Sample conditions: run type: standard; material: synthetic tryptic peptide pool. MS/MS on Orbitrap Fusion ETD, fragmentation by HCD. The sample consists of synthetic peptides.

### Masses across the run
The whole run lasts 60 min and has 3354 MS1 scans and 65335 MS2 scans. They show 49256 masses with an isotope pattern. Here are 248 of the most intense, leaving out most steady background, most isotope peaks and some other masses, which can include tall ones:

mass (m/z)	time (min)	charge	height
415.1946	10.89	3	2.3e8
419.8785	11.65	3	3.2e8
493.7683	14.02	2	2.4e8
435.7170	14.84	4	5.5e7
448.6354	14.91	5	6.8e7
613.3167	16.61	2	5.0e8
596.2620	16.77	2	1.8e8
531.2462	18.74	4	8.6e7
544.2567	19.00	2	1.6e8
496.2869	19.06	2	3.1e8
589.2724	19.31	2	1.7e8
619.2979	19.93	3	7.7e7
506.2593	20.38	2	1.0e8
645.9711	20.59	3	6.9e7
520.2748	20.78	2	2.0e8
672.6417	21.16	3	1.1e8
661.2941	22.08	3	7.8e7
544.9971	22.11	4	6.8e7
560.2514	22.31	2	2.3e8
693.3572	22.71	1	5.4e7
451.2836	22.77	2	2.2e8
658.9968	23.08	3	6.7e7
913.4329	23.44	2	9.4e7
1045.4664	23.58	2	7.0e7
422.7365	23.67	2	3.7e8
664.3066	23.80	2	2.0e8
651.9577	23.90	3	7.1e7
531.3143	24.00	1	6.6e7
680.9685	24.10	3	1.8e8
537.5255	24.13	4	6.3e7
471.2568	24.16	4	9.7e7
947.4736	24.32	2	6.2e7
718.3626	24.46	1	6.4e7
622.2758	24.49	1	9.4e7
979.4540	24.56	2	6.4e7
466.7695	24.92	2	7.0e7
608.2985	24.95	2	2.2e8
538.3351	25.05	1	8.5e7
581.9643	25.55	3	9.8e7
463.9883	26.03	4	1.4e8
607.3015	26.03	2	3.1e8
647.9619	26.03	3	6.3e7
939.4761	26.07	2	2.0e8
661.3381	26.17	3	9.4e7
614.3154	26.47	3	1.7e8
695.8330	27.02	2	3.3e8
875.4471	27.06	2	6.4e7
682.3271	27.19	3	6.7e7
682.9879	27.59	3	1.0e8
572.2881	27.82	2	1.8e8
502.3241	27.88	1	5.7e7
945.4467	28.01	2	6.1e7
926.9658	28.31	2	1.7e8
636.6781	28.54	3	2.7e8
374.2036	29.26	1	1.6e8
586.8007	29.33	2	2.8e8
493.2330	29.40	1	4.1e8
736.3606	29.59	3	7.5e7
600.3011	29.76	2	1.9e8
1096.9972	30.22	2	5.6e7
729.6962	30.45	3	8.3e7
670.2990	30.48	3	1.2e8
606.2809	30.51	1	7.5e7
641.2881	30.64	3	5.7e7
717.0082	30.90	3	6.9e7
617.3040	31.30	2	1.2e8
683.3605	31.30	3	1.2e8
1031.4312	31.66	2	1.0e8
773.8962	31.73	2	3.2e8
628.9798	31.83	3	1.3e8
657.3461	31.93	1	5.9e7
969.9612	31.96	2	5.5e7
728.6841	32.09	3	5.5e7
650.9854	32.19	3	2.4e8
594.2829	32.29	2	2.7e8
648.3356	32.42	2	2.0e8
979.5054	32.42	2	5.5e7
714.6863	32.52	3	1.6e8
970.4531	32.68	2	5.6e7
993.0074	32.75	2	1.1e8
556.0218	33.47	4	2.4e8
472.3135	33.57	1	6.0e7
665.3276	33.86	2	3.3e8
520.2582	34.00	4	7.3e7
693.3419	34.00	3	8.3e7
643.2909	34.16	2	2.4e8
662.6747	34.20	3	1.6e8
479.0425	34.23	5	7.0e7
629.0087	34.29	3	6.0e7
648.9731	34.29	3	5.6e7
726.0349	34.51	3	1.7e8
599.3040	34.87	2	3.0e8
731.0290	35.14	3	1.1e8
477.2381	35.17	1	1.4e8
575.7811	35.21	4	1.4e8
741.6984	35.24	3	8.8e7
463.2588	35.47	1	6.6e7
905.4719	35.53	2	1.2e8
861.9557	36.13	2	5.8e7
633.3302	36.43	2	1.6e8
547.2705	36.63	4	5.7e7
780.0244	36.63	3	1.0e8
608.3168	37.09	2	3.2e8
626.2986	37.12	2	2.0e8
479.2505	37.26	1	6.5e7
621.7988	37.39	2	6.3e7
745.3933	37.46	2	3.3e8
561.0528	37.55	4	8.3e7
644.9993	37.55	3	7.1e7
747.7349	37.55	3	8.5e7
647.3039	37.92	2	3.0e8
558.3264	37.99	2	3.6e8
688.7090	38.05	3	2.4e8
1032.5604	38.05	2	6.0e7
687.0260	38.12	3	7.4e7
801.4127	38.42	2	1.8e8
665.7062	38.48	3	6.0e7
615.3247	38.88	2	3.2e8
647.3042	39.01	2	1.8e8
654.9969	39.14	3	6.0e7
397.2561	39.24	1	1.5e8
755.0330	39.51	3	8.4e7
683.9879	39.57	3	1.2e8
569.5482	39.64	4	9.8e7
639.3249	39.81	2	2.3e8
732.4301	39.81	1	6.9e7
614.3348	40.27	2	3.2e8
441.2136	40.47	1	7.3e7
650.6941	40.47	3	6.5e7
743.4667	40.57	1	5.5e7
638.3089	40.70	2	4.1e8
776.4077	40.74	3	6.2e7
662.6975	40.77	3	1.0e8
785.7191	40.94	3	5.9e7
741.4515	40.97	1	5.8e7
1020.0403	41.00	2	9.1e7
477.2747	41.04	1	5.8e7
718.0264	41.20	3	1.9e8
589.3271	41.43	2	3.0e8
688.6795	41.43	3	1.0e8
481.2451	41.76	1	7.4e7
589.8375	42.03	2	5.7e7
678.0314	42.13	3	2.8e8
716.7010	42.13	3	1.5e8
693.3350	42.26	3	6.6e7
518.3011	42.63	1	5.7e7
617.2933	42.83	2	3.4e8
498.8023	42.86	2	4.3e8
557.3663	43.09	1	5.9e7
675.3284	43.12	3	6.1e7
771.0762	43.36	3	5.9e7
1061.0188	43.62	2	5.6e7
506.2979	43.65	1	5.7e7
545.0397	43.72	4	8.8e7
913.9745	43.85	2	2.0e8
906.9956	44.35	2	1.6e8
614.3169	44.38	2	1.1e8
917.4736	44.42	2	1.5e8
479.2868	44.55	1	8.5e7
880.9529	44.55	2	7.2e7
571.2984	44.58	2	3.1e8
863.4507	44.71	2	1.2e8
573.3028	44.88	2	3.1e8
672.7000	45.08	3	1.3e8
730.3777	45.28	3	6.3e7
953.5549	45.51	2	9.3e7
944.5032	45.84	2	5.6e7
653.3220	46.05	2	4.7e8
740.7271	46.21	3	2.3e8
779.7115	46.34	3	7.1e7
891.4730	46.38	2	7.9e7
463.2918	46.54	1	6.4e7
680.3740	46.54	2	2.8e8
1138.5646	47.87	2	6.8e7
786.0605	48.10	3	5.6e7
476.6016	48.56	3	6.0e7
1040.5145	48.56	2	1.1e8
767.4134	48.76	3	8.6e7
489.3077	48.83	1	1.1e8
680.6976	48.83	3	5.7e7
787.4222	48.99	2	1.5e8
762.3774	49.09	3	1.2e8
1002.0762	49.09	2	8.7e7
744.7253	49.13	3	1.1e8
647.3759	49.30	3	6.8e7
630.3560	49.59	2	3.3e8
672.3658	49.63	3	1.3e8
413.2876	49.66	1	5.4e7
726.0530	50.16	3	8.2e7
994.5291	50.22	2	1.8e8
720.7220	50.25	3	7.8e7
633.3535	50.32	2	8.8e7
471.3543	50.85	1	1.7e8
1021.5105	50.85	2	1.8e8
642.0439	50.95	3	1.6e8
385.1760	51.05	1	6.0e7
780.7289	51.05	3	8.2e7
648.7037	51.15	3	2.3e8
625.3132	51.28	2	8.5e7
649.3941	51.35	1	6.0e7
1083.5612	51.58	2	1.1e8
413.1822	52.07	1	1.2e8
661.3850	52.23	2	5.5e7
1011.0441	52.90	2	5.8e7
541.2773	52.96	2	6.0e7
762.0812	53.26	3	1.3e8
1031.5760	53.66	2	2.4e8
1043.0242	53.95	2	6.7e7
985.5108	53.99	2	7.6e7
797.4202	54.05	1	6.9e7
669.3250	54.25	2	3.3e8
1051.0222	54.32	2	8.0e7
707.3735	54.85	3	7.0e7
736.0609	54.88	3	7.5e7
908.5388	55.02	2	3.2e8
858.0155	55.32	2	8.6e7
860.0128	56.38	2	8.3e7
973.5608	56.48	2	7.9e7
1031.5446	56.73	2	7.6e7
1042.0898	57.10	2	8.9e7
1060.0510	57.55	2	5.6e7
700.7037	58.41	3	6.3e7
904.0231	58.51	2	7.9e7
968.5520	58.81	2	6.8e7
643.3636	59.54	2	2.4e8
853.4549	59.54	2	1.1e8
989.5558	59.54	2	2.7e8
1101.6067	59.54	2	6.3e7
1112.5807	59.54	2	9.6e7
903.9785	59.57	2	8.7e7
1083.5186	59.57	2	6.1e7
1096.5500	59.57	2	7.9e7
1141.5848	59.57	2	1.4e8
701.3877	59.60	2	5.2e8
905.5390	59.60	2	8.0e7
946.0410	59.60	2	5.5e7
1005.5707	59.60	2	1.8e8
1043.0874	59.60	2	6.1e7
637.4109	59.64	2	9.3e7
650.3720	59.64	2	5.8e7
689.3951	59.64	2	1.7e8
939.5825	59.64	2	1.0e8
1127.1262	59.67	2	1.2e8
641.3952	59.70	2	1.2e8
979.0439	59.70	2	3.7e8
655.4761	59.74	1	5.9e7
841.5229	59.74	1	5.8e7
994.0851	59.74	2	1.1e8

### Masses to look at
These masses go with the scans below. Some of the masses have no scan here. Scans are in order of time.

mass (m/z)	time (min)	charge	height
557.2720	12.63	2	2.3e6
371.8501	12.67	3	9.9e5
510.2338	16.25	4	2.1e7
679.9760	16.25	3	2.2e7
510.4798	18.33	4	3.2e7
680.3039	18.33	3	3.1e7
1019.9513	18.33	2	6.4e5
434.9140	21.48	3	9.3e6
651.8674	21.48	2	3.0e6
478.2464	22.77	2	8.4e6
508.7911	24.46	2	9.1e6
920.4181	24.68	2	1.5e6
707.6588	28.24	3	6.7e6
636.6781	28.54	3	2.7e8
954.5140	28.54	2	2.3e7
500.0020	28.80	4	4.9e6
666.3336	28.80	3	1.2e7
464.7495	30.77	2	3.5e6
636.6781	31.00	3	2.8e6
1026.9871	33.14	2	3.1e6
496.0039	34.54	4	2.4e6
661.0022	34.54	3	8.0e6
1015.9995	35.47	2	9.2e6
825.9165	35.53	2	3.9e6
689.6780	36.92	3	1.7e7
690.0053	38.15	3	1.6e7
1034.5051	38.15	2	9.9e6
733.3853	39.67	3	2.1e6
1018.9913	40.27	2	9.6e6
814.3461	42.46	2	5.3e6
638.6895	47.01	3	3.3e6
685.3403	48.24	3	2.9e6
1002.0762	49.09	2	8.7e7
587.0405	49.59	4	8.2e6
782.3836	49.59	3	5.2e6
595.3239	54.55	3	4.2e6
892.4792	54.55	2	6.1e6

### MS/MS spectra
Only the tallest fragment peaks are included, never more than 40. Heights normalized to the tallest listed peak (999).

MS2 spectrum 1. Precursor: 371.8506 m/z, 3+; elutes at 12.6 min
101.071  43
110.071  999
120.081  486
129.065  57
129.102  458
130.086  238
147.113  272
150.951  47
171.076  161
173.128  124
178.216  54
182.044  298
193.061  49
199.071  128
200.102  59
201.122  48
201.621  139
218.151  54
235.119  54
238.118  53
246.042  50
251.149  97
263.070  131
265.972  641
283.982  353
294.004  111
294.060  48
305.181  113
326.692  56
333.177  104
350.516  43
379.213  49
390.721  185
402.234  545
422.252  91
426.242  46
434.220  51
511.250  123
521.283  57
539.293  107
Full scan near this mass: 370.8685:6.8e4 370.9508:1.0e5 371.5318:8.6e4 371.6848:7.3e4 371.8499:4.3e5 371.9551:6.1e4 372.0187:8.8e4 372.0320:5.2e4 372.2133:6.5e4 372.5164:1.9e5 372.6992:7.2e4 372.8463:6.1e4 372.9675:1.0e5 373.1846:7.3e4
Top hit: DM(ox)AGALHPSAK
Reliability: 99%
Runners-up: none
Assignments: internal-AG-CO (101.071); immonium H (110.071); internal-AG (129.065); y1-H2O (129.102); y1-NH3 (130.086); y1 (147.113); b2-CH4SO (199.071); internal-AGA (200.102); y2-NH3 (201.122); y4^2+ (201.621); y2 (218.151); internal-HP (235.119); internal-LH (251.149); b2 (263.070); y3 (305.181); y6^2+ (326.692); parent-CH4SO^3+ (350.516); internal-GALH (379.213); y8^2+ (390.721); y4 (402.234); y9^2+ (426.242); b6-CH4SO (511.250); y5-H2O (521.283); y5 (539.293)

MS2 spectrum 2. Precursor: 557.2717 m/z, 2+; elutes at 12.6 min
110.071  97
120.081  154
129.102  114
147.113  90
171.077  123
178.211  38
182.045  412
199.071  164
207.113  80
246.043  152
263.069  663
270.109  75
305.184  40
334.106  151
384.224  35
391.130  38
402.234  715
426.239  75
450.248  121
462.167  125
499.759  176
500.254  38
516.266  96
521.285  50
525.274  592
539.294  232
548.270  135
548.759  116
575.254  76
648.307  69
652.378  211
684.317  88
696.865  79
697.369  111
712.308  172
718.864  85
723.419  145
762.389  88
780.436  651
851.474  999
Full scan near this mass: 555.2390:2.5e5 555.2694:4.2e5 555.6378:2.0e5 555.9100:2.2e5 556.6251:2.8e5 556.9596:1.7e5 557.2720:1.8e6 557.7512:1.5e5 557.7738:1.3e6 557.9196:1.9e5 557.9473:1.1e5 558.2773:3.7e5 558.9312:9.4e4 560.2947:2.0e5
The same neutral mass as scan 1, in a different charge state and at about the same time. Shared peaks include that scan's b2, y1, y3, y4, y5 and y9^2+.
Top hit: DM(ox)AGALHPSAK
Reliability: 99%
Runners-up: none
Assignments: immonium H (110.071); y1-H2O (129.102); y1 (147.113); b2-CH4SO (199.071); b2 (263.069); b3-CH4SO (270.109); y3 (305.184); b3 (334.106); y4-H2O (384.224); b4 (391.130); y4 (402.234); y9^2+ (426.239); b5 (462.167); y10^2+ (499.759); y10^2+ isotope (500.254); y5-H2O (521.285); parent-CH4SO^2+ (525.274); y5 (539.294); parent-H2O^2+ (548.270); parent-NH3^2+ (548.759); b6 (575.254); b7-CH4SO (648.307); y6 (652.378); a7 (684.317); b7 (712.308); y7 (723.419); y8 (780.436); y9 (851.474)

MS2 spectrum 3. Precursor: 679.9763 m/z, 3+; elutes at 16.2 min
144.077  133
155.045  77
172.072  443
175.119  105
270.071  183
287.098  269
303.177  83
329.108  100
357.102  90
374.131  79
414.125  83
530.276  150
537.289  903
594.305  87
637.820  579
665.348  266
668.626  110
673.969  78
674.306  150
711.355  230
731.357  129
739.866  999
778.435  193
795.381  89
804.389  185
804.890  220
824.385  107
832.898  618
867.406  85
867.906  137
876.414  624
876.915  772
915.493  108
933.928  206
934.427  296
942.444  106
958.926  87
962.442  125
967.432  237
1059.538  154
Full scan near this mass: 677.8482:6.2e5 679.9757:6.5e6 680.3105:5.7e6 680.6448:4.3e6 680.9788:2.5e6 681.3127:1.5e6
Top hit: NGDSGEGFSQGSHLQPHQR
Reliability: 99%
Runners-up: none
Assignments: a2 (144.077); b2-NH3 (155.045); b2 (172.072); y1 (175.119); b3-NH3 (270.071); b3 (287.098); y2 (303.177); b4-NH3 (357.102); b4 (374.131); b5-NH3 (414.125); y9^2+ (530.276); y4 (537.289); y10^2+ (594.305); y11^2+ (637.820); y5 (665.348); parent-H2O^3+ (673.969); parent-NH3^3+ (674.306); y12^2+ (711.355); y13-NH3^2+ (731.357); y13^2+ (739.866); y6 (778.435); y14-H2O^2+ (795.381); y14^2+ (804.389); y14^2+ isotope (804.890); y15-NH3^2+ (824.385); y15^2+ (832.898); y16-H2O^2+ (867.406); y16-NH3^2+ (867.906); y16^2+ (876.414); y16^2+ isotope (876.915); y7 (915.493); y17^2+ (933.928); y17^2+ isotope (934.427); y18^2+ (962.442); y9 (1059.538)

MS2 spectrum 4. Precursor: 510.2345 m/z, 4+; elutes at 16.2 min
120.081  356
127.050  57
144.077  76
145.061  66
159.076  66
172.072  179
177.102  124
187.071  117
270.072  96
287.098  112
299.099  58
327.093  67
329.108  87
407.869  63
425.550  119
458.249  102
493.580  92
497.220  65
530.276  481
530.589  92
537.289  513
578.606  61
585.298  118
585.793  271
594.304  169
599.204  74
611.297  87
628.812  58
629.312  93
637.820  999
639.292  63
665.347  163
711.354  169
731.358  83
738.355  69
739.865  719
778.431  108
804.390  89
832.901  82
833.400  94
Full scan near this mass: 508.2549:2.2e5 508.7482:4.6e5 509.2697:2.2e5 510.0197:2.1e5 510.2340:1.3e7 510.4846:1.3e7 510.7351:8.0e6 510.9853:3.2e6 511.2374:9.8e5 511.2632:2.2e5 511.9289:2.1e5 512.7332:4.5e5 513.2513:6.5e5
Same neutral mass as scan 3, in a different charge state and at about the same time. The peaks in common include scan 3's y6, y9^2+, y10^2+, y11^2+, y12^2+, y13^2+, y14^2+ and y15^2+.
Top hit: NGDSGEGFSQGSHLQPHQR
Reliability: 99%
Runners-up: none
Assignments: immonium F (120.081); internal-SG-H2O (127.050); a2 (144.077); internal-SG (145.061); internal-GE-CO (159.076); b2 (172.072); internal-GE (187.071); b3-NH3 (270.072); b3 (287.098); y11^3+ (425.550); y7^2+ (458.249); y13^3+ (493.580); y9^2+ (530.276); y4 (537.289); y10-H2O^2+ (585.298); y10-NH3^2+ (585.793); y10^2+ (594.304); b7-H2O (599.204); y11-H2O^2+ (628.812); y11-NH3^2+ (629.312); y11^2+ (637.820); y5 (665.347); y12^2+ (711.354); y13-NH3^2+ (731.358); y13^2+ (739.865); y6 (778.431); y14^2+ (804.390); y15^2+ (832.901); y15^2+ isotope (833.400)

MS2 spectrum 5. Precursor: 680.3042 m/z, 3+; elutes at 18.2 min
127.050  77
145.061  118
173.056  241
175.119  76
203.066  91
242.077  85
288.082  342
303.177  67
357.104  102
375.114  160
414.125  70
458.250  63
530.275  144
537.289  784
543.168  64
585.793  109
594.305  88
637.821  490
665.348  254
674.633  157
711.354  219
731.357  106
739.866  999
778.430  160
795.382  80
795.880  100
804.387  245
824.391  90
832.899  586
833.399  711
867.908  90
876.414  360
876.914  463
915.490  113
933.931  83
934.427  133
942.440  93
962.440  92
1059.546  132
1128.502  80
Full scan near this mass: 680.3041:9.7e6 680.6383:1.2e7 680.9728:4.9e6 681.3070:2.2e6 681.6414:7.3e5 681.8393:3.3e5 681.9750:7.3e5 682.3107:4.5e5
Relative to scan 4, this peptide measures about 0.98 Da heavier. The peaks in common include scan 4's y7^2+, y9^2+, y10^2+, y11^2+, y12^2+, y13^2+, y14^2+ and y15^2+. Shifted by that mass: scan 4's b2 to 173.056, b3 to 288.082.
Top hit: N(deam)GDSGEGFSQGSHLQPHQR
Reliability: 99%
Runners-up: none
Assignments: a2 (145.061); b2 (173.056); y1 (175.119); internal-DS (203.066); b3 (288.082); y2 (303.177); b4-H2O (357.104); b4 (375.114); b5-H2O (414.125); y7^2+ (458.250); y9^2+ (530.275); y4 (537.289); b6-H2O (543.168); y10-NH3^2+ (585.793); y10^2+ (594.305); y11^2+ (637.821); y5 (665.348); parent-NH3^3+ (674.633); y12^2+ (711.354); y13-NH3^2+ (731.357); y13^2+ (739.866); y6 (778.430); y14-H2O^2+ (795.382); y14-NH3^2+ (795.880); y14^2+ (804.387); y15-NH3^2+ (824.391); y15^2+ (832.899); y15^2+ isotope (833.399); y16-NH3^2+ (867.908); y16^2+ (876.414); y16^2+ isotope (876.914); y7 (915.490); y17^2+ (933.931); y17^2+ isotope (934.427); y18^2+ (962.440); y9 (1059.546)

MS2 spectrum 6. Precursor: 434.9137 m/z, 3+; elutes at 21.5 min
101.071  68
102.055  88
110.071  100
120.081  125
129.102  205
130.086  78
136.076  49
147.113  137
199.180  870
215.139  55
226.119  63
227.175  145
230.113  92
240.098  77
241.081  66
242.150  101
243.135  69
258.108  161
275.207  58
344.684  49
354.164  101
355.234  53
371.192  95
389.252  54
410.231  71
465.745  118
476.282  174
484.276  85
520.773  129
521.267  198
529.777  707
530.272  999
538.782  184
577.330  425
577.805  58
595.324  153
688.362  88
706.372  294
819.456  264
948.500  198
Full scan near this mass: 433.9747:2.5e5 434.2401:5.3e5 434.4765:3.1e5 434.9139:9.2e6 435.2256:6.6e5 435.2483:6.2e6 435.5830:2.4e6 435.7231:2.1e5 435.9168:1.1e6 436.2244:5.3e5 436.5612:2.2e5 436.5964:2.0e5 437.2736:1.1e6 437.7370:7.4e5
Top hit: LIQELETSNKK
Reliability: 99%
Runners-up: none
Assignments: immonium Q (101.071); immonium E (102.055); y1-H2O (129.102); y1-NH3 (130.086); y1 (147.113); a2 (199.180); internal-EL-CO (215.139); b2 (227.175); internal-QE-CO (230.113); internal-QE-H2O (240.098); internal-IQ (242.150); internal-EL (243.135); internal-QE (258.108); y2 (275.207); y6-H2O^2+ (344.684); b3 (355.234); internal-IQE (371.192); y3 (389.252); y7^2+ (410.231); y8-H2O^2+ (465.745); y4 (476.282); b4 (484.276); y9-H2O^2+ (529.777); y9-NH3^2+ (530.272); y9^2+ (538.782); y5 (577.330); y10^2+ (595.324); y6-H2O (688.362); y6 (706.372); y7 (819.456); y8 (948.500)

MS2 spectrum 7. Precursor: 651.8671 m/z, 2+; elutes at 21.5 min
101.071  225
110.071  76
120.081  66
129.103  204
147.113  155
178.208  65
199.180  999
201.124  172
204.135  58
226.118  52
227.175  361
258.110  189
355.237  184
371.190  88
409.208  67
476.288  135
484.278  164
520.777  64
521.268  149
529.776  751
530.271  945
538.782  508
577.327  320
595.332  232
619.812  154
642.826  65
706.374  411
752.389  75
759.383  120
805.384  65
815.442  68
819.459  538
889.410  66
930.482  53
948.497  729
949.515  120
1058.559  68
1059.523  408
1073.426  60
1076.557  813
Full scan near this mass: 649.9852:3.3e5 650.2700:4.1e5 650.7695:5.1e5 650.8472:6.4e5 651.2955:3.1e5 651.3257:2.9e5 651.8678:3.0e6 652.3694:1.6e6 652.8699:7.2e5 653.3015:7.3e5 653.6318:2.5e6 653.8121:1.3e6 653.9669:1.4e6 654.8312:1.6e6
Same neutral mass as scan 6, at another charge and at about the same time. The peaks in common include scan 6's y1, y4, y5, y6, y7, y8, y9^2+ and y10^2+.
Top hit: LIQELETSNKK
Reliability: 99%
Runners-up: none
Assignments: immonium Q (101.071); y1-H2O (129.103); y1 (147.113); a2 (199.180); b2 (227.175); internal-QE (258.110); b3 (355.237); internal-IQE (371.190); y4 (476.288); b4 (484.278); y9-H2O^2+ (529.776); y9-NH3^2+ (530.271); y9^2+ (538.782); y5 (577.327); y10^2+ (595.332); y6 (706.374); y7 (819.459); y8-H2O (930.482); y8 (948.497); y8 isotope (949.515); y9-H2O (1058.559); y9-NH3 (1059.523); y9 (1076.557)

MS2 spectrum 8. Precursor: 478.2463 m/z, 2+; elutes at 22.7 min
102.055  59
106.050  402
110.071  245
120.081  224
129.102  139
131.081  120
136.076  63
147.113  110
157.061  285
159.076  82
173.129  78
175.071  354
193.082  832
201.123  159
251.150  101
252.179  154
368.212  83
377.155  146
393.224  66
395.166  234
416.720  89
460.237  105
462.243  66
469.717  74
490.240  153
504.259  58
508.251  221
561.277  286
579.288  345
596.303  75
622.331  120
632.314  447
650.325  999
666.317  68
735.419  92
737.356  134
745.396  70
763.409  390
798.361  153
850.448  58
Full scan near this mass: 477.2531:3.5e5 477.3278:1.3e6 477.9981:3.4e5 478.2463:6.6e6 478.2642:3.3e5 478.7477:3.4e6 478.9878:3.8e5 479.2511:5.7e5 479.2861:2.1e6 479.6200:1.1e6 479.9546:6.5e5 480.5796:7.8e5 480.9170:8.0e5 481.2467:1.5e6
Top hit: EQHLAALSS
Reliability: 99%
Runners-up: none
Assignments: a1 (102.055); y1 (106.050); immonium H (110.071); internal-LS-CO (173.129); y2-H2O (175.071); y2 (193.082); internal-LS (201.123); internal-HL (251.150); b3-H2O (377.155); internal-HLAA (393.224); b3 (395.166); b8-H2O^2+ (416.720); b4-H2O (490.240); b4 (508.251); b5-H2O (561.277); b5 (579.288); a6 (622.331); b6-H2O (632.314); b6 (650.325); a7 (735.419); b7-H2O (745.396); b7 (763.409); b8 (850.448)

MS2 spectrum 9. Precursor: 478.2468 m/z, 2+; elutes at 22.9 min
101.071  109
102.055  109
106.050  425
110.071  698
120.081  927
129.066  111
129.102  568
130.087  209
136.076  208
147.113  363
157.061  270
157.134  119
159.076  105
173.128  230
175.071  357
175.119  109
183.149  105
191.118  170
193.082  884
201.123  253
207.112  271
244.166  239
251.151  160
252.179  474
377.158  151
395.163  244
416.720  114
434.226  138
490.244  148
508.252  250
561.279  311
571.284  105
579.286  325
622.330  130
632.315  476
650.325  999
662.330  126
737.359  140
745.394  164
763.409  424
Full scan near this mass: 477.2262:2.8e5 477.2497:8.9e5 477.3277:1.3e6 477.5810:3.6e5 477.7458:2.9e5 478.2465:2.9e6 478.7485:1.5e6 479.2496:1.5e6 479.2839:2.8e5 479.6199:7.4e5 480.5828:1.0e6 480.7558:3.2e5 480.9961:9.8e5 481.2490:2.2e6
Same precursor as scan 8 and at about the same time. Recurring here: that scan's b3, b4, b5, b6, b7, y1 and y2.
Top hit: EQHLAALSS
Reliability: 99%
Runners-up: none
Assignments: immonium Q (101.071); a1 (102.055); y1 (106.050); immonium H (110.071); internal-LS-CO (173.128); y2-H2O (175.071); y2 (193.082); internal-LS (201.123); internal-HL (251.151); b3-H2O (377.158); b3 (395.163); b8-H2O^2+ (416.720); b4-H2O (490.244); b4 (508.252); b5-H2O (561.279); b5 (579.286); a6 (622.330); b6-H2O (632.315); b6 (650.325); b7-H2O (745.394); b7 (763.409)

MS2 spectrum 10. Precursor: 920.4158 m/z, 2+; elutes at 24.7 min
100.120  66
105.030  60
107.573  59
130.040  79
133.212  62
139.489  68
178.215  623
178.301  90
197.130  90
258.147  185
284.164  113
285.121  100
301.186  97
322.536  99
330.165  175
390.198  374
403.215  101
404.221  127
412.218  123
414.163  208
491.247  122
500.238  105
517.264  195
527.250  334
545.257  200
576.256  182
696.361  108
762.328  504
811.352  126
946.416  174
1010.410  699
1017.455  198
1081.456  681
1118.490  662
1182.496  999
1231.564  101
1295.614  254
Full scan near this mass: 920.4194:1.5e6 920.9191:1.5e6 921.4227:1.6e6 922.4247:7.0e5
Top hit: ISGASELTATM(ox)GEADGGEK
Reliability: 90%
Runners-up: none
Assignments: b3 (258.147); internal-SEL (330.165); y4 (390.198); a6 (517.264); b6-H2O (527.250); b6 (545.257); y8 (762.328); y17-H2O^2+ (811.352); y10-CH4SO (946.416); y10 (1010.410); y11-CH4SO (1017.455); y11 (1081.456); y12-CH4SO (1118.490); y12 (1182.496)

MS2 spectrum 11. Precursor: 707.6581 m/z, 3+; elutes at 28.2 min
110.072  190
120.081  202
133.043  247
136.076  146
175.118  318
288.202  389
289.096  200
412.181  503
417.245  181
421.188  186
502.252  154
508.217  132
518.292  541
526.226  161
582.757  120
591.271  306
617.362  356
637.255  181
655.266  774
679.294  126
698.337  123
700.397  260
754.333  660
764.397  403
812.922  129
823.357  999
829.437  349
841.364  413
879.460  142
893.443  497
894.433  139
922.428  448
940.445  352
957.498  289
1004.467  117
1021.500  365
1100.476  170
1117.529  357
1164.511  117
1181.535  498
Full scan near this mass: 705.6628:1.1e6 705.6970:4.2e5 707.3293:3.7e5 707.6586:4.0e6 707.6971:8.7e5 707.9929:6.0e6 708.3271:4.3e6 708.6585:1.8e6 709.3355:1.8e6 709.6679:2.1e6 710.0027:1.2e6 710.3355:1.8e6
Top hit: HSEATEVSVC(cam)QEM(ox)VTELR
Reliability: 99%
Runners-up: none
Assignments: immonium H (110.072); immonium C(cam) (133.043); y1 (175.118); y2 (288.202); internal-C(cam)Q (289.096); b8-H2O^2+ (412.181); y3 (417.245); b8^2+ (421.188); y8-H2O^2+ (502.252); b5-H2O (508.217); y4 (518.292); b5 (526.226); y9-NH3^2+ (582.757); y9^2+ (591.271); y5 (617.362); b6-H2O (637.255); b6 (655.266); b12^2+ (679.294); y6-CH4SO (700.397); b7 (754.333); y6 (764.397); b8-H2O (823.357); y7-CH4SO (829.437); b8 (841.364); y7 (893.443); y7 isotope (894.433); b9-H2O (922.428); b9 (940.445); y8-CH4SO (957.498); y8-NH3 (1004.467); y8 (1021.500); b10 (1100.476); y9-CH4SO (1117.529); y9-NH3 (1164.511); y9 (1181.535)

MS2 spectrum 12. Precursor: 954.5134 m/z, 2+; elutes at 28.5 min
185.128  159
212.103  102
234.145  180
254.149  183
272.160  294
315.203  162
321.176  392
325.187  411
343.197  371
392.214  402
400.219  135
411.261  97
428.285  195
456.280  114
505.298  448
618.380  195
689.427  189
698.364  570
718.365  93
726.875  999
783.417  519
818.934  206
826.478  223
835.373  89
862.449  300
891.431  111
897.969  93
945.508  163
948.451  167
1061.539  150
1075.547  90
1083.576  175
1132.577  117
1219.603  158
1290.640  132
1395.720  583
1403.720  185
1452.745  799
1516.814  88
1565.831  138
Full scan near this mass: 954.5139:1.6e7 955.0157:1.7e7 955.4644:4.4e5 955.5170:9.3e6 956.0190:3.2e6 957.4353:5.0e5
Top hit: LASALGPSQEQHAILASSK
Reliability: 99%
Runners-up: none
Assignments: b2 (185.128); y2 (234.145); b3-H2O (254.149); b3 (272.160); a4 (315.203); y3 (321.176); b4-H2O (325.187); b4 (343.197); y4 (392.214); a5 (428.285); b5 (456.280); y5 (505.298); y6 (618.380); y13^2+ (698.364); y14-NH3^2+ (718.365); y14^2+ (726.875); y15^2+ (783.417); y16^2+ (818.934); y8 (826.478); y17^2+ (862.449); y18^2+ (897.969); parent-H2O^2+ (945.508); y10 (1083.576); b12 (1219.603); b13 (1290.640); y13 (1395.720); b14 (1403.720); y14 (1452.745); b15 (1516.814); y15 (1565.831)

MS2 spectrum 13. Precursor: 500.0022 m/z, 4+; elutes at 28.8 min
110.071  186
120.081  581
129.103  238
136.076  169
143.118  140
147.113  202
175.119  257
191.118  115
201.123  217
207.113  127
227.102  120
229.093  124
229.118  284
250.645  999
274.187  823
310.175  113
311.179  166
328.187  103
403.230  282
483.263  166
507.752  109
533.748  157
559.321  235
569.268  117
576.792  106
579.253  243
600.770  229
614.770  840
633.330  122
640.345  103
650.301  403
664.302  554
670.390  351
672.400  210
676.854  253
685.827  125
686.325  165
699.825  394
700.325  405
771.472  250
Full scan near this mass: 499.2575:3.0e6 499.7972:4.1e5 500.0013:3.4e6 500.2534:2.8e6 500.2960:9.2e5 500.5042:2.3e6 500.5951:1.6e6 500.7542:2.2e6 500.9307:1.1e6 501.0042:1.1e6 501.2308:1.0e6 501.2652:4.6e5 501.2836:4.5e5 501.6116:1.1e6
Top hit: NNKWAHVM(ox)C(cam)AVAVPEVR
Reliability: 98%
Runners-up: none
Assignments: immonium H (110.071); y1 (175.119); internal-EV-CO (201.123); internal-PE (227.102); b2 (229.093); internal-EV (229.118); y4^2+ (250.645); y2 (274.187); y3 (403.230); b9^2+ (579.253); b10^2+ (614.770); b11^2+ (664.302); y6 (670.390); b12^2+ (699.825); b12^2+ isotope (700.325)

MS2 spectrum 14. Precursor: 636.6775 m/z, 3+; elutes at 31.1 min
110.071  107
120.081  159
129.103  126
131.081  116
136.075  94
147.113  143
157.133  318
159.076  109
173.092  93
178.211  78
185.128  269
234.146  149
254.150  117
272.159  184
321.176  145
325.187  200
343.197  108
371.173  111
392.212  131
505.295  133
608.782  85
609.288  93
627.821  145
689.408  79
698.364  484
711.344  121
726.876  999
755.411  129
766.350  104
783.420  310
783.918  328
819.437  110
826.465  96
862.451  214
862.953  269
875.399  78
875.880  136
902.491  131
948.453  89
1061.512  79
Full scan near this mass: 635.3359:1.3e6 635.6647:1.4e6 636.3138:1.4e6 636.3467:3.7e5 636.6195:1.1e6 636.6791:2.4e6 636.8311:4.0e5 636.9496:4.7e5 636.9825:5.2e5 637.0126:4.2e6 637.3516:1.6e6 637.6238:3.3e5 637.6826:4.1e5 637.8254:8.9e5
Same neutral mass as scan 12, at another charge, but 3 min later. The peaks in common include scan 12's y3, y4, y5, y8, y13^2+, y14^2+, y15^2+ and y17^2+.
Top hit: LASALGPSQEQHAILASSK
Reliability: 99%
Runners-up: none
Assignments: immonium H (110.071); y1-H2O (129.103); internal-AS-CO (131.081); y1 (147.113); a2 (157.133); internal-AS (159.076); b2 (185.128); y2 (234.146); b3-H2O (254.150); b3 (272.159); y3 (321.176); b4-H2O (325.187); b4 (343.197); y4 (392.212); y5 (505.295); y7 (689.408); y13^2+ (698.364); y14^2+ (726.876); y15^2+ (783.420); y15^2+ isotope (783.918); y8 (826.465); y17^2+ (862.451); y17^2+ isotope (862.953)

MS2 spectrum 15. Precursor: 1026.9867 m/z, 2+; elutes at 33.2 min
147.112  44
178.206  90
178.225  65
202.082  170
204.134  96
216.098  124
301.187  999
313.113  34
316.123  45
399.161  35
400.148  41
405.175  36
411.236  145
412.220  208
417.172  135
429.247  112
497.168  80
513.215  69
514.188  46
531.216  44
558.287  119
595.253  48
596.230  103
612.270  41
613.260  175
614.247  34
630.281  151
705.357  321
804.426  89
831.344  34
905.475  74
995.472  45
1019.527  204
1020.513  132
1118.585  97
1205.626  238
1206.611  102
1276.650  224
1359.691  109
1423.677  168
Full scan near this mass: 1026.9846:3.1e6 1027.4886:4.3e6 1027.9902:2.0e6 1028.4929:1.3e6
Top hit: NSNTNVM(ox)ASVNTVFEQPGK
Reliability: 99%
Runners-up: none
Assignments: y1 (147.112); b2 (202.082); y2 (204.134); internal-NT (216.098); y3 (301.187); b3 (316.123); b4-H2O (399.161); b4-NH3 (400.148); internal-FEQ (405.175); y4-H2O (411.236); y4-NH3 (412.220); b4 (417.172); y4 (429.247); b5-NH3 (514.188); b5 (531.216); y5 (558.287); b6-H2O (612.270); b6-NH3 (613.260); b6 (630.281); y6 (705.357); y7 (804.426); y8 (905.475); y9 (1019.527); y9 isotope (1020.513); y10 (1118.585); y11 (1205.626); y11 isotope (1206.611); y12 (1276.650); y13-CH4SO (1359.691); y13 (1423.677)

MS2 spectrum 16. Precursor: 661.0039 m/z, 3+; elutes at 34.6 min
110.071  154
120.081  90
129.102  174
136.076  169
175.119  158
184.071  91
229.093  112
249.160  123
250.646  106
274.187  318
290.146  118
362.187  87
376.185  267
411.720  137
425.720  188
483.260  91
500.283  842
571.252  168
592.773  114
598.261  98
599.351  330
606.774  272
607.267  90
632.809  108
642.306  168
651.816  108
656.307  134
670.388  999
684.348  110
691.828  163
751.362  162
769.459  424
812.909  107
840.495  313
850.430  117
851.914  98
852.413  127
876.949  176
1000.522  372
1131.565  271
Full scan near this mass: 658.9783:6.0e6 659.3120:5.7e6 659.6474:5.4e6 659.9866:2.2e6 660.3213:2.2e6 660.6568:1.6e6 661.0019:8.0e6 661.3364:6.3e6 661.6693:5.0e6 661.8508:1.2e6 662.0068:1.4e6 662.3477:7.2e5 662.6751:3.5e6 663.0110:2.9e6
Against scan 13, the neutral mass is about 15.99 Da lighter. The peaks in common include scan 13's b2, y1, y2, y4^2+ and y6. Moved by the same mass, divided by the ion's charge: scan 13's b9^2+ to 571.252, b10^2+ to 606.774, b11^2+ to 656.307, b12^2+ to 691.828.
Top hit: NNKWAHVMC(cam)AVAVPEVR
Reliability: 99%
Runners-up: none
Assignments: immonium H (110.071); y1 (175.119); b2 (229.093); y4^2+ (250.646); y2 (274.187); b6^2+ (376.185); b7^2+ (425.720); y4-NH3 (483.260); y4 (500.283); b9^2+ (571.252); b10-NH3^2+ (598.261); y5 (599.351); b10^2+ (606.774); b10^2+ isotope (607.267); b11^2+ (656.307); y6 (670.388); y12^2+ (684.348); b12^2+ (691.828); b6 (751.362); y7 (769.459); y14^2+ (812.909); y8 (840.495); b7 (850.430); y15^2+ (876.949); y9 (1000.522); y10 (1131.565)

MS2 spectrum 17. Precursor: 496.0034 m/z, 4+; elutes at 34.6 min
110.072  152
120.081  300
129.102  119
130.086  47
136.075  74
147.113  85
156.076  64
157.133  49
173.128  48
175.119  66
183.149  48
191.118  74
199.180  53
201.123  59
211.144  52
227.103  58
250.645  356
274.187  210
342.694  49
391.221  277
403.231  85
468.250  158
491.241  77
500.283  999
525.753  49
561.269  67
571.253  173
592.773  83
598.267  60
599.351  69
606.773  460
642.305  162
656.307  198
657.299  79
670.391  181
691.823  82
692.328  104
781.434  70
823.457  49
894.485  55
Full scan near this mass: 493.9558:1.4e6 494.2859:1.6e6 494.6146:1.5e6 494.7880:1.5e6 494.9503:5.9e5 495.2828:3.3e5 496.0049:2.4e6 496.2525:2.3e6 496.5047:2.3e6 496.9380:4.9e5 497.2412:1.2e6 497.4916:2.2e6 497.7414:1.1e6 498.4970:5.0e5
The same neutral mass as scan 16, at another charge and at about the same time. The peaks in common include scan 16's b11^2+, b12^2+, y1, y2, y4, y4^2+, y5 and y6.
Top hit: NNKWAHVMC(cam)AVAVPEVR
Reliability: 99%
Runners-up: none
Assignments: immonium H (110.072); y1 (175.119); internal-PE (227.103); y4^2+ (250.645); y2 (274.187); y3 (403.231); b8^2+ (491.241); y4 (500.283); b9^2+ (571.253); y5 (599.351); b10^2+ (606.773); b11^2+ (656.307); y6 (670.391); b12^2+ (691.823); b12^2+ isotope (692.328)

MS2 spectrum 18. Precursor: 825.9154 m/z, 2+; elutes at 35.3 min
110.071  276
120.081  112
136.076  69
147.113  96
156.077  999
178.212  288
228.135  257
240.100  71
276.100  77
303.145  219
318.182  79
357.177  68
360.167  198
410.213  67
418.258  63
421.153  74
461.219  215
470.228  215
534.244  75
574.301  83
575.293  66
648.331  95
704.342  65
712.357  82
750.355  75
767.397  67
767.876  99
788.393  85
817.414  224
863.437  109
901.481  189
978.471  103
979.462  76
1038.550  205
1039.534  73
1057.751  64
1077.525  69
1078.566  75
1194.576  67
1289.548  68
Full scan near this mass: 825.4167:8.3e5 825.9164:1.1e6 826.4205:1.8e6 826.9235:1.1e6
Top hit: VQEQQHLDVLTGFH
Reliability: 99%
Runners-up: none
Assignments: immonium H (110.071); immonium F (120.081); y1 (156.077); b2 (228.135); y2 (303.145); b3 (357.177); y3 (360.167); y4 (461.219); y5 (574.301); y10-NH3^2+ (575.293); y12^2+ (712.357); b6 (750.355); y13-NH3^2+ (767.876); y7 (788.393); parent-NH3^2+ (817.414); b7 (863.437); y8 (901.481); b8 (978.471); b8 isotope (979.462); y9 (1038.550); b9 (1077.525)

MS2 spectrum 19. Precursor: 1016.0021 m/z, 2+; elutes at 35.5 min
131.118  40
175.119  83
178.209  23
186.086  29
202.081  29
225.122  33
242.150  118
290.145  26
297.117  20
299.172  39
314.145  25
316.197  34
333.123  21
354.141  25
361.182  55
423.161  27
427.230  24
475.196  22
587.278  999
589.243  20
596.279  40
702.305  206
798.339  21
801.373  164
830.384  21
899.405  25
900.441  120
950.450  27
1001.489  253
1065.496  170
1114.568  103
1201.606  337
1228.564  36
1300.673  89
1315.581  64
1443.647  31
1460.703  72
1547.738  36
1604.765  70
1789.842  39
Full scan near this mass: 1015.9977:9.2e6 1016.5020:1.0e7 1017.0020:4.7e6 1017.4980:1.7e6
Top hit: IQGQGSC(cam)VSLTVVDPEADR
Reliability: 90%
Runners-up: none
Assignments: y1 (175.119); internal-QG (186.086); b2-NH3 (225.122); b2 (242.150); y2 (290.145); b3 (299.172); internal-QGQ (314.145); y3 (361.182); b4 (427.230); y5 (587.278); y6 (702.305); y7 (801.373); b8 (830.384); b9-H2O (899.405); y8 (900.441); y18-H2O^2+ (950.450); y9 (1001.489); y10 (1114.568); y11 (1201.606); y12 (1300.673); y13 (1460.703); y14 (1547.738); y15 (1604.765); y17 (1789.842)
Probably mixed in: SNMAALQSYPGLSDSGYNR (2+), giving b2 (202.081); b3 (333.123); b5 (475.196); y5 (596.279); y7 (798.339); y10 (1065.496); y11 (1228.564); y12 (1315.581); y13 (1443.647)

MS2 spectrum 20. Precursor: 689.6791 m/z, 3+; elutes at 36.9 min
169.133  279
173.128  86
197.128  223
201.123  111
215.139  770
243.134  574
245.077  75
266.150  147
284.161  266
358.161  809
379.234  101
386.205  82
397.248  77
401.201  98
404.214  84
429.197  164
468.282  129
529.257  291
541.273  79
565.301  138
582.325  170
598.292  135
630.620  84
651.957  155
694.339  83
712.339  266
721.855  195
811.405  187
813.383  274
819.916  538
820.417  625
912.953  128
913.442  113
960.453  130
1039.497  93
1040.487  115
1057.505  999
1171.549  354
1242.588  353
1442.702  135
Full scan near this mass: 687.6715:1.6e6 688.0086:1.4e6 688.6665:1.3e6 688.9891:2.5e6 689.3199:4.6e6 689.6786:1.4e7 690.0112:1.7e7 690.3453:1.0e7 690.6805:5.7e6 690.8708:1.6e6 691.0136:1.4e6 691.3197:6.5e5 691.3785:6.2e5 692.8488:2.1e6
Top hit: LEDAPVSIANPFTNGHQEK
Reliability: 99%
Runners-up: none
Assignments: internal-PV-CO (169.133); internal-SI-CO (173.128); internal-PV (197.128); internal-SI (201.123); a2 (215.139); b2 (243.134); internal-ED (245.077); internal-PVS-H2O (266.150); internal-PVS (284.161); b3 (358.161); y3-H2O (386.205); internal-PVSI (397.248); a4 (401.201); y3 (404.214); b4 (429.197); internal-PVSIA (468.282); y9^2+ (529.257); y4 (541.273); internal-PVSIAN (582.325); y5 (598.292); b7-H2O (694.339); y13^2+ (721.855); y15-NH3^2+ (811.405); y7 (813.383); y15^2+ (819.916); y15^2+ isotope (820.417); y17^2+ (912.953); y17^2+ isotope (913.442); y8 (960.453); y9-H2O (1039.497); y9-NH3 (1040.487); y9 (1057.505); y10 (1171.549); y11 (1242.588); y13 (1442.702)

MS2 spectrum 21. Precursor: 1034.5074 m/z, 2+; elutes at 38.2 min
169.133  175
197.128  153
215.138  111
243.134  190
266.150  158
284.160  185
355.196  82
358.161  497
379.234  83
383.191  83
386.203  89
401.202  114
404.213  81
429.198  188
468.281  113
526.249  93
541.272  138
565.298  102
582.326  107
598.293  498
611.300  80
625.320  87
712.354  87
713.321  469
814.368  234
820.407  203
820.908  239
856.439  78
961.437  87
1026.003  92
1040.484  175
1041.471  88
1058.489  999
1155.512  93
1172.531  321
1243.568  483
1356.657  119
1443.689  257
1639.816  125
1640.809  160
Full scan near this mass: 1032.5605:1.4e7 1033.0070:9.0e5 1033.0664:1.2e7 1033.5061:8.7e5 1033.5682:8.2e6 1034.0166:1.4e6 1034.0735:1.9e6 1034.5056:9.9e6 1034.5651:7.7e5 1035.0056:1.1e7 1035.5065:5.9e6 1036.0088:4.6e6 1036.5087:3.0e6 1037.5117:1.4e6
Against scan 20, this peptide measures about 0.98 Da heavier. Shared peaks include that scan's b2, b3, b4, y3, y4 and y5. Moved by the same mass: scan 20's y7 to 814.368, y8 to 961.437, y9 to 1058.489, y10 to 1172.531, y11 to 1243.568.
Top hit: LEDAPVSIANPFTN(deam)GHQEK
Reliability: 99%
Runners-up: none
Assignments: internal-PV-CO (169.133); internal-PV (197.128); a2 (215.138); b2 (243.134); internal-PVS-H2O (266.150); internal-PVS (284.160); internal-APVS (355.196); b3 (358.161); internal-DAPV (383.191); y3-H2O (386.203); a4 (401.202); y3 (404.213); b4 (429.198); internal-PVSIA (468.281); b5 (526.249); y4 (541.272); internal-PVSIAN (582.326); y5 (598.293); b6 (625.320); b7 (712.354); y6 (713.321); y7 (814.368); y15^2+ (820.407); y15^2+ isotope (820.908); y8 (961.437); y9-H2O (1040.484); y9-NH3 (1041.471); y9 (1058.489); y10-NH3 (1155.512); y10 (1172.531); y11 (1243.568); y12 (1356.657); y13 (1443.689); y15 (1639.816); y15 isotope (1640.809)

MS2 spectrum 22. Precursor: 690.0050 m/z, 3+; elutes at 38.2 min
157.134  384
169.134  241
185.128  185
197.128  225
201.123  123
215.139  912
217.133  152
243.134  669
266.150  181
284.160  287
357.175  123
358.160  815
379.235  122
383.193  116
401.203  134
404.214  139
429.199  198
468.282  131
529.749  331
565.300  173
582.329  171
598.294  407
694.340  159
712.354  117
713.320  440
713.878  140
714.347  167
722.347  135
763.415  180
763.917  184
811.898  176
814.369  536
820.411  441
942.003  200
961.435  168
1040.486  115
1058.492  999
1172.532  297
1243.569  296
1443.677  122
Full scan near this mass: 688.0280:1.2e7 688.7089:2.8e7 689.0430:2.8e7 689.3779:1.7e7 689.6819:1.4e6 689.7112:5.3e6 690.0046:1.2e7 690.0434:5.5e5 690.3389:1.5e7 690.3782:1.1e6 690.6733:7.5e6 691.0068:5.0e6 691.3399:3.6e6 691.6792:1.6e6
The same neutral mass as scan 21, in a different charge state and at about the same time. Recurring here: scan 21's y6, y7, y8, y9, y10, y11, y13 and y15^2+.
Top hit: LEDAPVSIANPFTN(deam)GHQEK
Reliability: 99%
Runners-up: none
Assignments: internal-IA-CO (157.134); internal-PV-CO (169.134); internal-IA (185.128); internal-PV (197.128); internal-SI (201.123); a2 (215.139); b2 (243.134); internal-PVS-H2O (266.150); internal-PVS (284.160); b3 (358.160); internal-DAPV (383.193); a4 (401.203); y3 (404.214); b4 (429.199); internal-PVSIA (468.282); y9^2+ (529.749); internal-PVSIAN (582.329); y5 (598.294); b7-H2O (694.340); b7 (712.354); y6 (713.320); y13^2+ (722.347); y15-NH3^2+ (811.898); y7 (814.369); y15^2+ (820.411); y8 (961.435); y9-H2O (1040.486); y9 (1058.492); y10 (1172.532); y11 (1243.569); y13 (1443.677)

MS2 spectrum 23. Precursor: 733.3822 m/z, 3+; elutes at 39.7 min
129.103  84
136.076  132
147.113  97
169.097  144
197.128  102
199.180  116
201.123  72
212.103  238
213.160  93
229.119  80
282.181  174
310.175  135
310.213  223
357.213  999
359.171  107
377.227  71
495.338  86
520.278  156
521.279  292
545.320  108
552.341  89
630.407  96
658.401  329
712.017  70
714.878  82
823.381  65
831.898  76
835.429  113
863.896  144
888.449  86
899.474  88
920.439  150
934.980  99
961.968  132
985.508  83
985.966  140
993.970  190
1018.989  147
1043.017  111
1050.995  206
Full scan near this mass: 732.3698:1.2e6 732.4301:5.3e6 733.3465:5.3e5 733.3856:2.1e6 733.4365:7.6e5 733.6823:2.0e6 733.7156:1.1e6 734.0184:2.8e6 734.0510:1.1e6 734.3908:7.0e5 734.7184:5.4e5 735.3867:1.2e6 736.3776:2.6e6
Top hit: LDTAQQIVYRNVMLENYK
Reliability: 90%
Runners-up: none
Assignments: y1-H2O (129.103); immonium Y (136.076); y1 (147.113); a2 (201.123); b2 (229.119); y2 (310.175); y11^2+ (714.878); y13^2+ (835.429); y14^2+ (899.474); y15^2+ (934.980); y16^2+ (985.508); y17^2+ (1043.017)

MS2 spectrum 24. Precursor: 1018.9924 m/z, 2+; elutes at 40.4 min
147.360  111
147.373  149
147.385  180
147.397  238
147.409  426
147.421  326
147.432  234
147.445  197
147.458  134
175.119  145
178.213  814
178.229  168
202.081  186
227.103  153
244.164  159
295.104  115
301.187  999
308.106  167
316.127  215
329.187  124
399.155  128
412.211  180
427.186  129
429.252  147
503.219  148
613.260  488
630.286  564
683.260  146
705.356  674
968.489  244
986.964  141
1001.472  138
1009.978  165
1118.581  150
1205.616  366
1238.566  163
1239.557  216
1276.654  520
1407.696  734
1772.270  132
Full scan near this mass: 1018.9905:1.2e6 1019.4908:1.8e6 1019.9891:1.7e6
Against scan 15, this peptide measures about 15.99 Da lighter. Shared peaks include that scan's b2, b3, b6, y3, y6, y10, y11 and y12. Moved by the same mass: scan 15's y13 to 1407.696.
Top hit: NSNTNVMASVNTVFEQPGK
Reliability: 99%
Runners-up: none
Assignments: b2 (202.081); y3 (301.187); b3 (316.127); b6-NH3 (613.260); b6 (630.286); y6 (705.356); parent-H2O^2+ (1009.978); y10 (1118.581); y11 (1205.616); y12 (1276.654); y13 (1407.696)

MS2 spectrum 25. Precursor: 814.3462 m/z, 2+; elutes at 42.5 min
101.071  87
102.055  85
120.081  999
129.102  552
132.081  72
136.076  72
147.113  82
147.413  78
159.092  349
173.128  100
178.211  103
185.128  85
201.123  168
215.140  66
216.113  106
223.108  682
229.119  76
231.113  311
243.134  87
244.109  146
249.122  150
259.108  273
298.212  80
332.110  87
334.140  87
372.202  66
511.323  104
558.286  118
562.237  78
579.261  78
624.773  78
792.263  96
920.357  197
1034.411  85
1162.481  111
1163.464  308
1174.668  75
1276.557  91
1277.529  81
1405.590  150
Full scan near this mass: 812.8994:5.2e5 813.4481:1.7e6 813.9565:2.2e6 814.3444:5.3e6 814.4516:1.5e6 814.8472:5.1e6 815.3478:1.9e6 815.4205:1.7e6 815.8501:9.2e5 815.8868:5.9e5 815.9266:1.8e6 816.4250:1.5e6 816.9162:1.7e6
Top hit: GWKWGGC(cam)SEDIEFG
Reliability: 90%
Runners-up: none
Assignments: immonium E (102.055); immonium F (120.081); immonium W (159.092); internal-DI-CO (201.123); internal-IE-CO (215.140); a2 (216.113); y2 (223.108); internal-DI (229.119); internal-IE (243.134); b2 (244.109); internal-SED (332.110); y3-H2O (334.140); b3 (372.202); b4 (558.286); b10 (1163.464); b11 (1276.557); b12 (1405.590)

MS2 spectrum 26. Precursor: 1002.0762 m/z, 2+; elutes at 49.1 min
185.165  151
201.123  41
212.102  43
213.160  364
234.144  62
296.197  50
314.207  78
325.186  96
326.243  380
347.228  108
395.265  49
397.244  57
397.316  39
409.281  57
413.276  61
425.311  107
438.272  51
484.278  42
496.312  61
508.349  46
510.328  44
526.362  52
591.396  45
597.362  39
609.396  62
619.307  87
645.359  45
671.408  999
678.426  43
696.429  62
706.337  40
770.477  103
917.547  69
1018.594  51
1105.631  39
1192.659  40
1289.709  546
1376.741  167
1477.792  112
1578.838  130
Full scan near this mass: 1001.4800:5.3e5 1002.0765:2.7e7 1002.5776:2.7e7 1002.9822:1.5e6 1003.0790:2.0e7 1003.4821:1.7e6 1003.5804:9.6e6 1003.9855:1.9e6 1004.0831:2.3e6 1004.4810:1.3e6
Top hit: VIIVTTSPSSTFVPNILSK
Reliability: 99%
Runners-up: none
Assignments: a2 (185.165); internal-VT (201.123); internal-PN (212.102); b2 (213.160); y2 (234.144); internal-IVT-H2O (296.197); internal-IVT (314.207); internal-PNI (325.186); b3 (326.243); y3 (347.228); a4 (397.316); b4 (425.311); internal-PNIL (438.272); b5-H2O (508.349); b5 (526.362); b6-H2O (609.396); internal-PSSTFV (619.307); y12^2+ (645.359); y6 (671.408); b7-H2O (696.429); y7 (770.477); y8 (917.547); y9 (1018.594); y10 (1105.631); y11 (1192.659); y12 (1289.709); y13 (1376.741); y14 (1477.792); y15 (1578.838)

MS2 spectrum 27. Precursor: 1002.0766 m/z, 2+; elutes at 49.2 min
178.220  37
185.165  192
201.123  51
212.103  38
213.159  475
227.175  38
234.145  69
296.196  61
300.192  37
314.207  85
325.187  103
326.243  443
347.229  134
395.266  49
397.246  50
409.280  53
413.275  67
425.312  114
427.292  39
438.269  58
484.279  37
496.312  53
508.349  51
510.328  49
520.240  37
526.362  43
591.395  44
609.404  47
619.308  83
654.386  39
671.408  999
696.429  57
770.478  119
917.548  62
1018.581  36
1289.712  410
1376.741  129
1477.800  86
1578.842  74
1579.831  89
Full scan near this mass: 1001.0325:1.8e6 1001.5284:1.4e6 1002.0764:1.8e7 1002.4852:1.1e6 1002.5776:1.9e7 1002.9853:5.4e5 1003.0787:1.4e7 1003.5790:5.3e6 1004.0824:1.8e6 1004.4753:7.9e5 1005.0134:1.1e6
The same precursor as scan 26 and at about the same time. Shared peaks include that scan's y3, y6, y7, y8, y12, y13, y14 and y15.
Top hit: VIIVTTSPSSTFVPNILSK
Reliability: 99%
Runners-up: none
Assignments: a2 (185.165); internal-VT (201.123); internal-PN (212.103); b2 (213.159); internal-II (227.175); y2 (234.145); internal-IVT-H2O (296.196); internal-IVT (314.207); internal-PNI (325.187); b3 (326.243); y3 (347.229); b4 (425.312); internal-IIVT (427.292); internal-PNIL (438.269); b5-H2O (508.349); internal-PSSTF (520.240); b5 (526.362); b6-H2O (609.404); internal-PSSTFV (619.308); y6-NH3 (654.386); y6 (671.408); b7-H2O (696.429); y7 (770.478); y8 (917.548); y12 (1289.712); y13 (1376.741); y14 (1477.800); y15 (1578.842); y15 isotope (1579.831)

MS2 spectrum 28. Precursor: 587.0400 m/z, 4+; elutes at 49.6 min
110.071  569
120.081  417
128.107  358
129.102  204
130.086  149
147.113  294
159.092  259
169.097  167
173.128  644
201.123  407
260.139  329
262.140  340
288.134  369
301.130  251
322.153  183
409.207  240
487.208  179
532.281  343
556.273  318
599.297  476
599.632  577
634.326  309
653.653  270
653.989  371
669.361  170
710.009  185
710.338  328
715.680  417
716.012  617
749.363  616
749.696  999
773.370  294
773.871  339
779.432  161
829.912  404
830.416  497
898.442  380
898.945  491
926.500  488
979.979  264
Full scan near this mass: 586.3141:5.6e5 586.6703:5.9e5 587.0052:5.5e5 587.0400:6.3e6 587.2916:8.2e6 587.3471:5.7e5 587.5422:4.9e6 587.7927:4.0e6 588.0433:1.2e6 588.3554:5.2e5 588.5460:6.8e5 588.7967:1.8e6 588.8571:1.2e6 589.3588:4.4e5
Top hit: VTWYHLYDGFHGSIIFFDK
Reliability: 99%
Runners-up: none
Assignments: immonium H (110.071); immonium F (120.081); y1-H2O (129.102); y1-NH3 (130.086); y1 (147.113); immonium W (159.092); a2 (173.128); b2 (201.123); internal-TW-CO (260.139); y2 (262.140); internal-TW (288.134); internal-YH (301.130); y3 (409.207); internal-WYH (487.208); y9^2+ (532.281); y4 (556.273); y15^3+ (599.297); y15^3+ isotope (599.632); y11^2+ (634.326); y16^3+ (653.653); y16^3+ isotope (653.989); y5 (669.361); y17^3+ (715.680); y17^3+ isotope (716.012); y18^3+ (749.363); y18^3+ isotope (749.696); y13^2+ (773.370); y13^2+ isotope (773.871); y14^2+ (829.912); y14^2+ isotope (830.416); y15^2+ (898.442); y15^2+ isotope (898.945); y8 (926.500); y16^2+ (979.979)

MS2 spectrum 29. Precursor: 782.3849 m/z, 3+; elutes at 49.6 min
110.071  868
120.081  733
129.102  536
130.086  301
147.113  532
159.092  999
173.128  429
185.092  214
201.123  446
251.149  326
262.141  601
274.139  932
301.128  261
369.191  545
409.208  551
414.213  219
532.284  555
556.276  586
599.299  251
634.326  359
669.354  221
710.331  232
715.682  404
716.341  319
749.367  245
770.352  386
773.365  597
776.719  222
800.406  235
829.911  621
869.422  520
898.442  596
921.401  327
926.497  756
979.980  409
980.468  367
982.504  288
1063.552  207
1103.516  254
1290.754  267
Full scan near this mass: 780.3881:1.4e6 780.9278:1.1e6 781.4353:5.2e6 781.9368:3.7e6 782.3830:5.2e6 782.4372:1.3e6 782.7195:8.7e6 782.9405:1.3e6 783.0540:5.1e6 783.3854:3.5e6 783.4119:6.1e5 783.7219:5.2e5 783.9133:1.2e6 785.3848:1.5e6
Same neutral mass as scan 28, at another charge and at about the same time. Recurring here: that scan's y9^2+, y11^2+, y13^2+, y14^2+, y15^2+, y16^2+, y17^3+ and y18^3+.
Top hit: VTWYHLYDGFHGSIIFFDK
Reliability: 99%
Runners-up: none
Assignments: immonium H (110.071); immonium F (120.081); y1-H2O (129.102); y1-NH3 (130.086); y1 (147.113); immonium W (159.092); a2 (173.128); b2 (201.123); internal-HL (251.149); y2 (262.141); internal-YH (301.128); b3-H2O (369.191); y3 (409.208); internal-YHL (414.213); y9^2+ (532.284); y4 (556.276); y11^2+ (634.326); y5 (669.354); b11^2+ (710.331); y17^3+ (715.682); y18^3+ (749.367); y13^2+ (773.365); parent-NH3^3+ (776.719); b6 (800.406); y14^2+ (829.911); y15^2+ (898.442); y8 (926.497); y16^2+ (979.980); y16^2+ isotope (980.468); y9 (1063.552)

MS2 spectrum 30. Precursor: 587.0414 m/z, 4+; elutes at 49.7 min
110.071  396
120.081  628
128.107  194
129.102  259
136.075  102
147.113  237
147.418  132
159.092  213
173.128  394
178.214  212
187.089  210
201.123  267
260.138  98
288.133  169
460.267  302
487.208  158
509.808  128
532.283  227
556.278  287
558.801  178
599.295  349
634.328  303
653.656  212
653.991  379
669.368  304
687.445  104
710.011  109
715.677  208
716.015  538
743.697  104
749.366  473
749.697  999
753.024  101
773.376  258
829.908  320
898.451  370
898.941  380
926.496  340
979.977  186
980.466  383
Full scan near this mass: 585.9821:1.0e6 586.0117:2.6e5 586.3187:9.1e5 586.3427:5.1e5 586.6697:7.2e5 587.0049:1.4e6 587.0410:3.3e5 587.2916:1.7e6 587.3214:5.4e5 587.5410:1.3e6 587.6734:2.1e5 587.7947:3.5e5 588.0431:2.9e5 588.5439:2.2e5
Same neutral mass as scan 29, in a different charge state and at about the same time. The peaks in common include that scan's y9^2+, y11^2+, y13^2+, y14^2+, y15^2+, y16^2+, y17^3+ and y18^3+.
Top hit: VTWYHLYDGFHGSIIFFDK
Reliability: 99%
Runners-up: none
Assignments: immonium H (110.071); immonium F (120.081); y1-H2O (129.102); immonium Y (136.075); y1 (147.113); immonium W (159.092); a2 (173.128); b2 (201.123); internal-TW-CO (260.138); internal-TW (288.133); internal-WYH (487.208); y9^2+ (532.283); y4 (556.278); y15^3+ (599.295); y11^2+ (634.328); y16^3+ (653.656); y16^3+ isotope (653.991); y5 (669.368); y17^3+ (715.677); y18^3+ (749.366); y18^3+ isotope (749.697); y13^2+ (773.376); y14^2+ (829.908); y15^2+ (898.451); y15^2+ isotope (898.941); y8 (926.496); y16^2+ (979.977); y16^2+ isotope (980.466)

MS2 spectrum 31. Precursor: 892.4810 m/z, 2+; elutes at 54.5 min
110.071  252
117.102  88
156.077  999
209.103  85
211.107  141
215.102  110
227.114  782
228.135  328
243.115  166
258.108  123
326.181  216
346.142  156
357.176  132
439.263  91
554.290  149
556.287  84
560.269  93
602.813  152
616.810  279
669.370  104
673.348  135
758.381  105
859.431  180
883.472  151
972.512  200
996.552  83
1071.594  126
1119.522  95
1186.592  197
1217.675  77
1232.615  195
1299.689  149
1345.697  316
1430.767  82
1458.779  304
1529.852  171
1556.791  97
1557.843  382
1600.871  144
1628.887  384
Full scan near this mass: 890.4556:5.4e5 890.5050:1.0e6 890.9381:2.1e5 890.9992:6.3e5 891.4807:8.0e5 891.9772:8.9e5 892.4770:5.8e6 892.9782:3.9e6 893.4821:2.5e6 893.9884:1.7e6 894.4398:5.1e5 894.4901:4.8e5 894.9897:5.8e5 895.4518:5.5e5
Top hit: DVMLENFRNLLLVAH
Reliability: 99%
Runners-up: none
Assignments: immonium H (110.071); y1 (156.077); y2-H2O (209.103); b2 (215.102); y2 (227.114); internal-NL (228.135); y3 (326.181); b3 (346.142); internal-LEN (357.176); y4 (439.263); b9^2+ (560.269); b10^2+ (616.810); b11^2+ (673.348); parent-H2O^2+ (883.472); b9 (1119.522); b10 (1232.615); b11 (1345.697); a12 (1430.767); b12 (1458.779); a13 (1529.852); b13 (1557.843); a14 (1600.871); b14 (1628.887)

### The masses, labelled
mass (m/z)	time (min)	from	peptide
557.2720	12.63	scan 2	DM(ox)AGALHPSAK
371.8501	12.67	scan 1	DM(ox)AGALHPSAK
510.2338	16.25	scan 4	NGDSGEGFSQGSHLQPHQR
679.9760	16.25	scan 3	NGDSGEGFSQGSHLQPHQR
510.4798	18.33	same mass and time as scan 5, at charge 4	N(deam)GDSGEGFSQGSHLQPHQR
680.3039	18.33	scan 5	N(deam)GDSGEGFSQGSHLQPHQR
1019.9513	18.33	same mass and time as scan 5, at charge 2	N(deam)GDSGEGFSQGSHLQPHQR
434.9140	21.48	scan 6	LIQELETSNKK
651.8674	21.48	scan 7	LIQELETSNKK
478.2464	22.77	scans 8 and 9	EQHLAALSS
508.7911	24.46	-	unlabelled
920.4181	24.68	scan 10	ISGASELTATM(ox)GEADGGEK
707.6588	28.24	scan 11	HSEATEVSVC(cam)QEM(ox)VTELR
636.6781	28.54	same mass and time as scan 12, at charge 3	LASALGPSQEQHAILASSK
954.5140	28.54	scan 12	LASALGPSQEQHAILASSK
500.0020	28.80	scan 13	NNKWAHVM(ox)C(cam)AVAVPEVR
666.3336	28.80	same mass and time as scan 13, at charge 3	NNKWAHVM(ox)C(cam)AVAVPEVR
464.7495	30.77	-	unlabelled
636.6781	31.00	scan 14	LASALGPSQEQHAILASSK
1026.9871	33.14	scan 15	NSNTNVM(ox)ASVNTVFEQPGK
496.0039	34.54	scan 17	NNKWAHVMC(cam)AVAVPEVR
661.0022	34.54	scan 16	NNKWAHVMC(cam)AVAVPEVR
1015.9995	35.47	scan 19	IQGQGSC(cam)VSLTVVDPEADR
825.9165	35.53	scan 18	VQEQQHLDVLTGFH
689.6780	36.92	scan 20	LEDAPVSIANPFTNGHQEK
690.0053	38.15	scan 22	LEDAPVSIANPFTN(deam)GHQEK
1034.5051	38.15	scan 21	LEDAPVSIANPFTN(deam)GHQEK
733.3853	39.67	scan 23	LDTAQQIVYRNVMLENYK
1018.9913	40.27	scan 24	NSNTNVMASVNTVFEQPGK
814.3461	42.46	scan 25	GWKWGGC(cam)SEDIEFG
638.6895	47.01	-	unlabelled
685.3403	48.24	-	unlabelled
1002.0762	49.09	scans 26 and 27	VIIVTTSPSSTFVPNILSK
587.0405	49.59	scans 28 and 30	VTWYHLYDGFHGSIIFFDK
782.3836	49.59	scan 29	VTWYHLYDGFHGSIIFFDK
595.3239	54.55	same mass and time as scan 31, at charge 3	DVMLENFRNLLLVAH
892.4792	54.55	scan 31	DVMLENFRNLLLVAH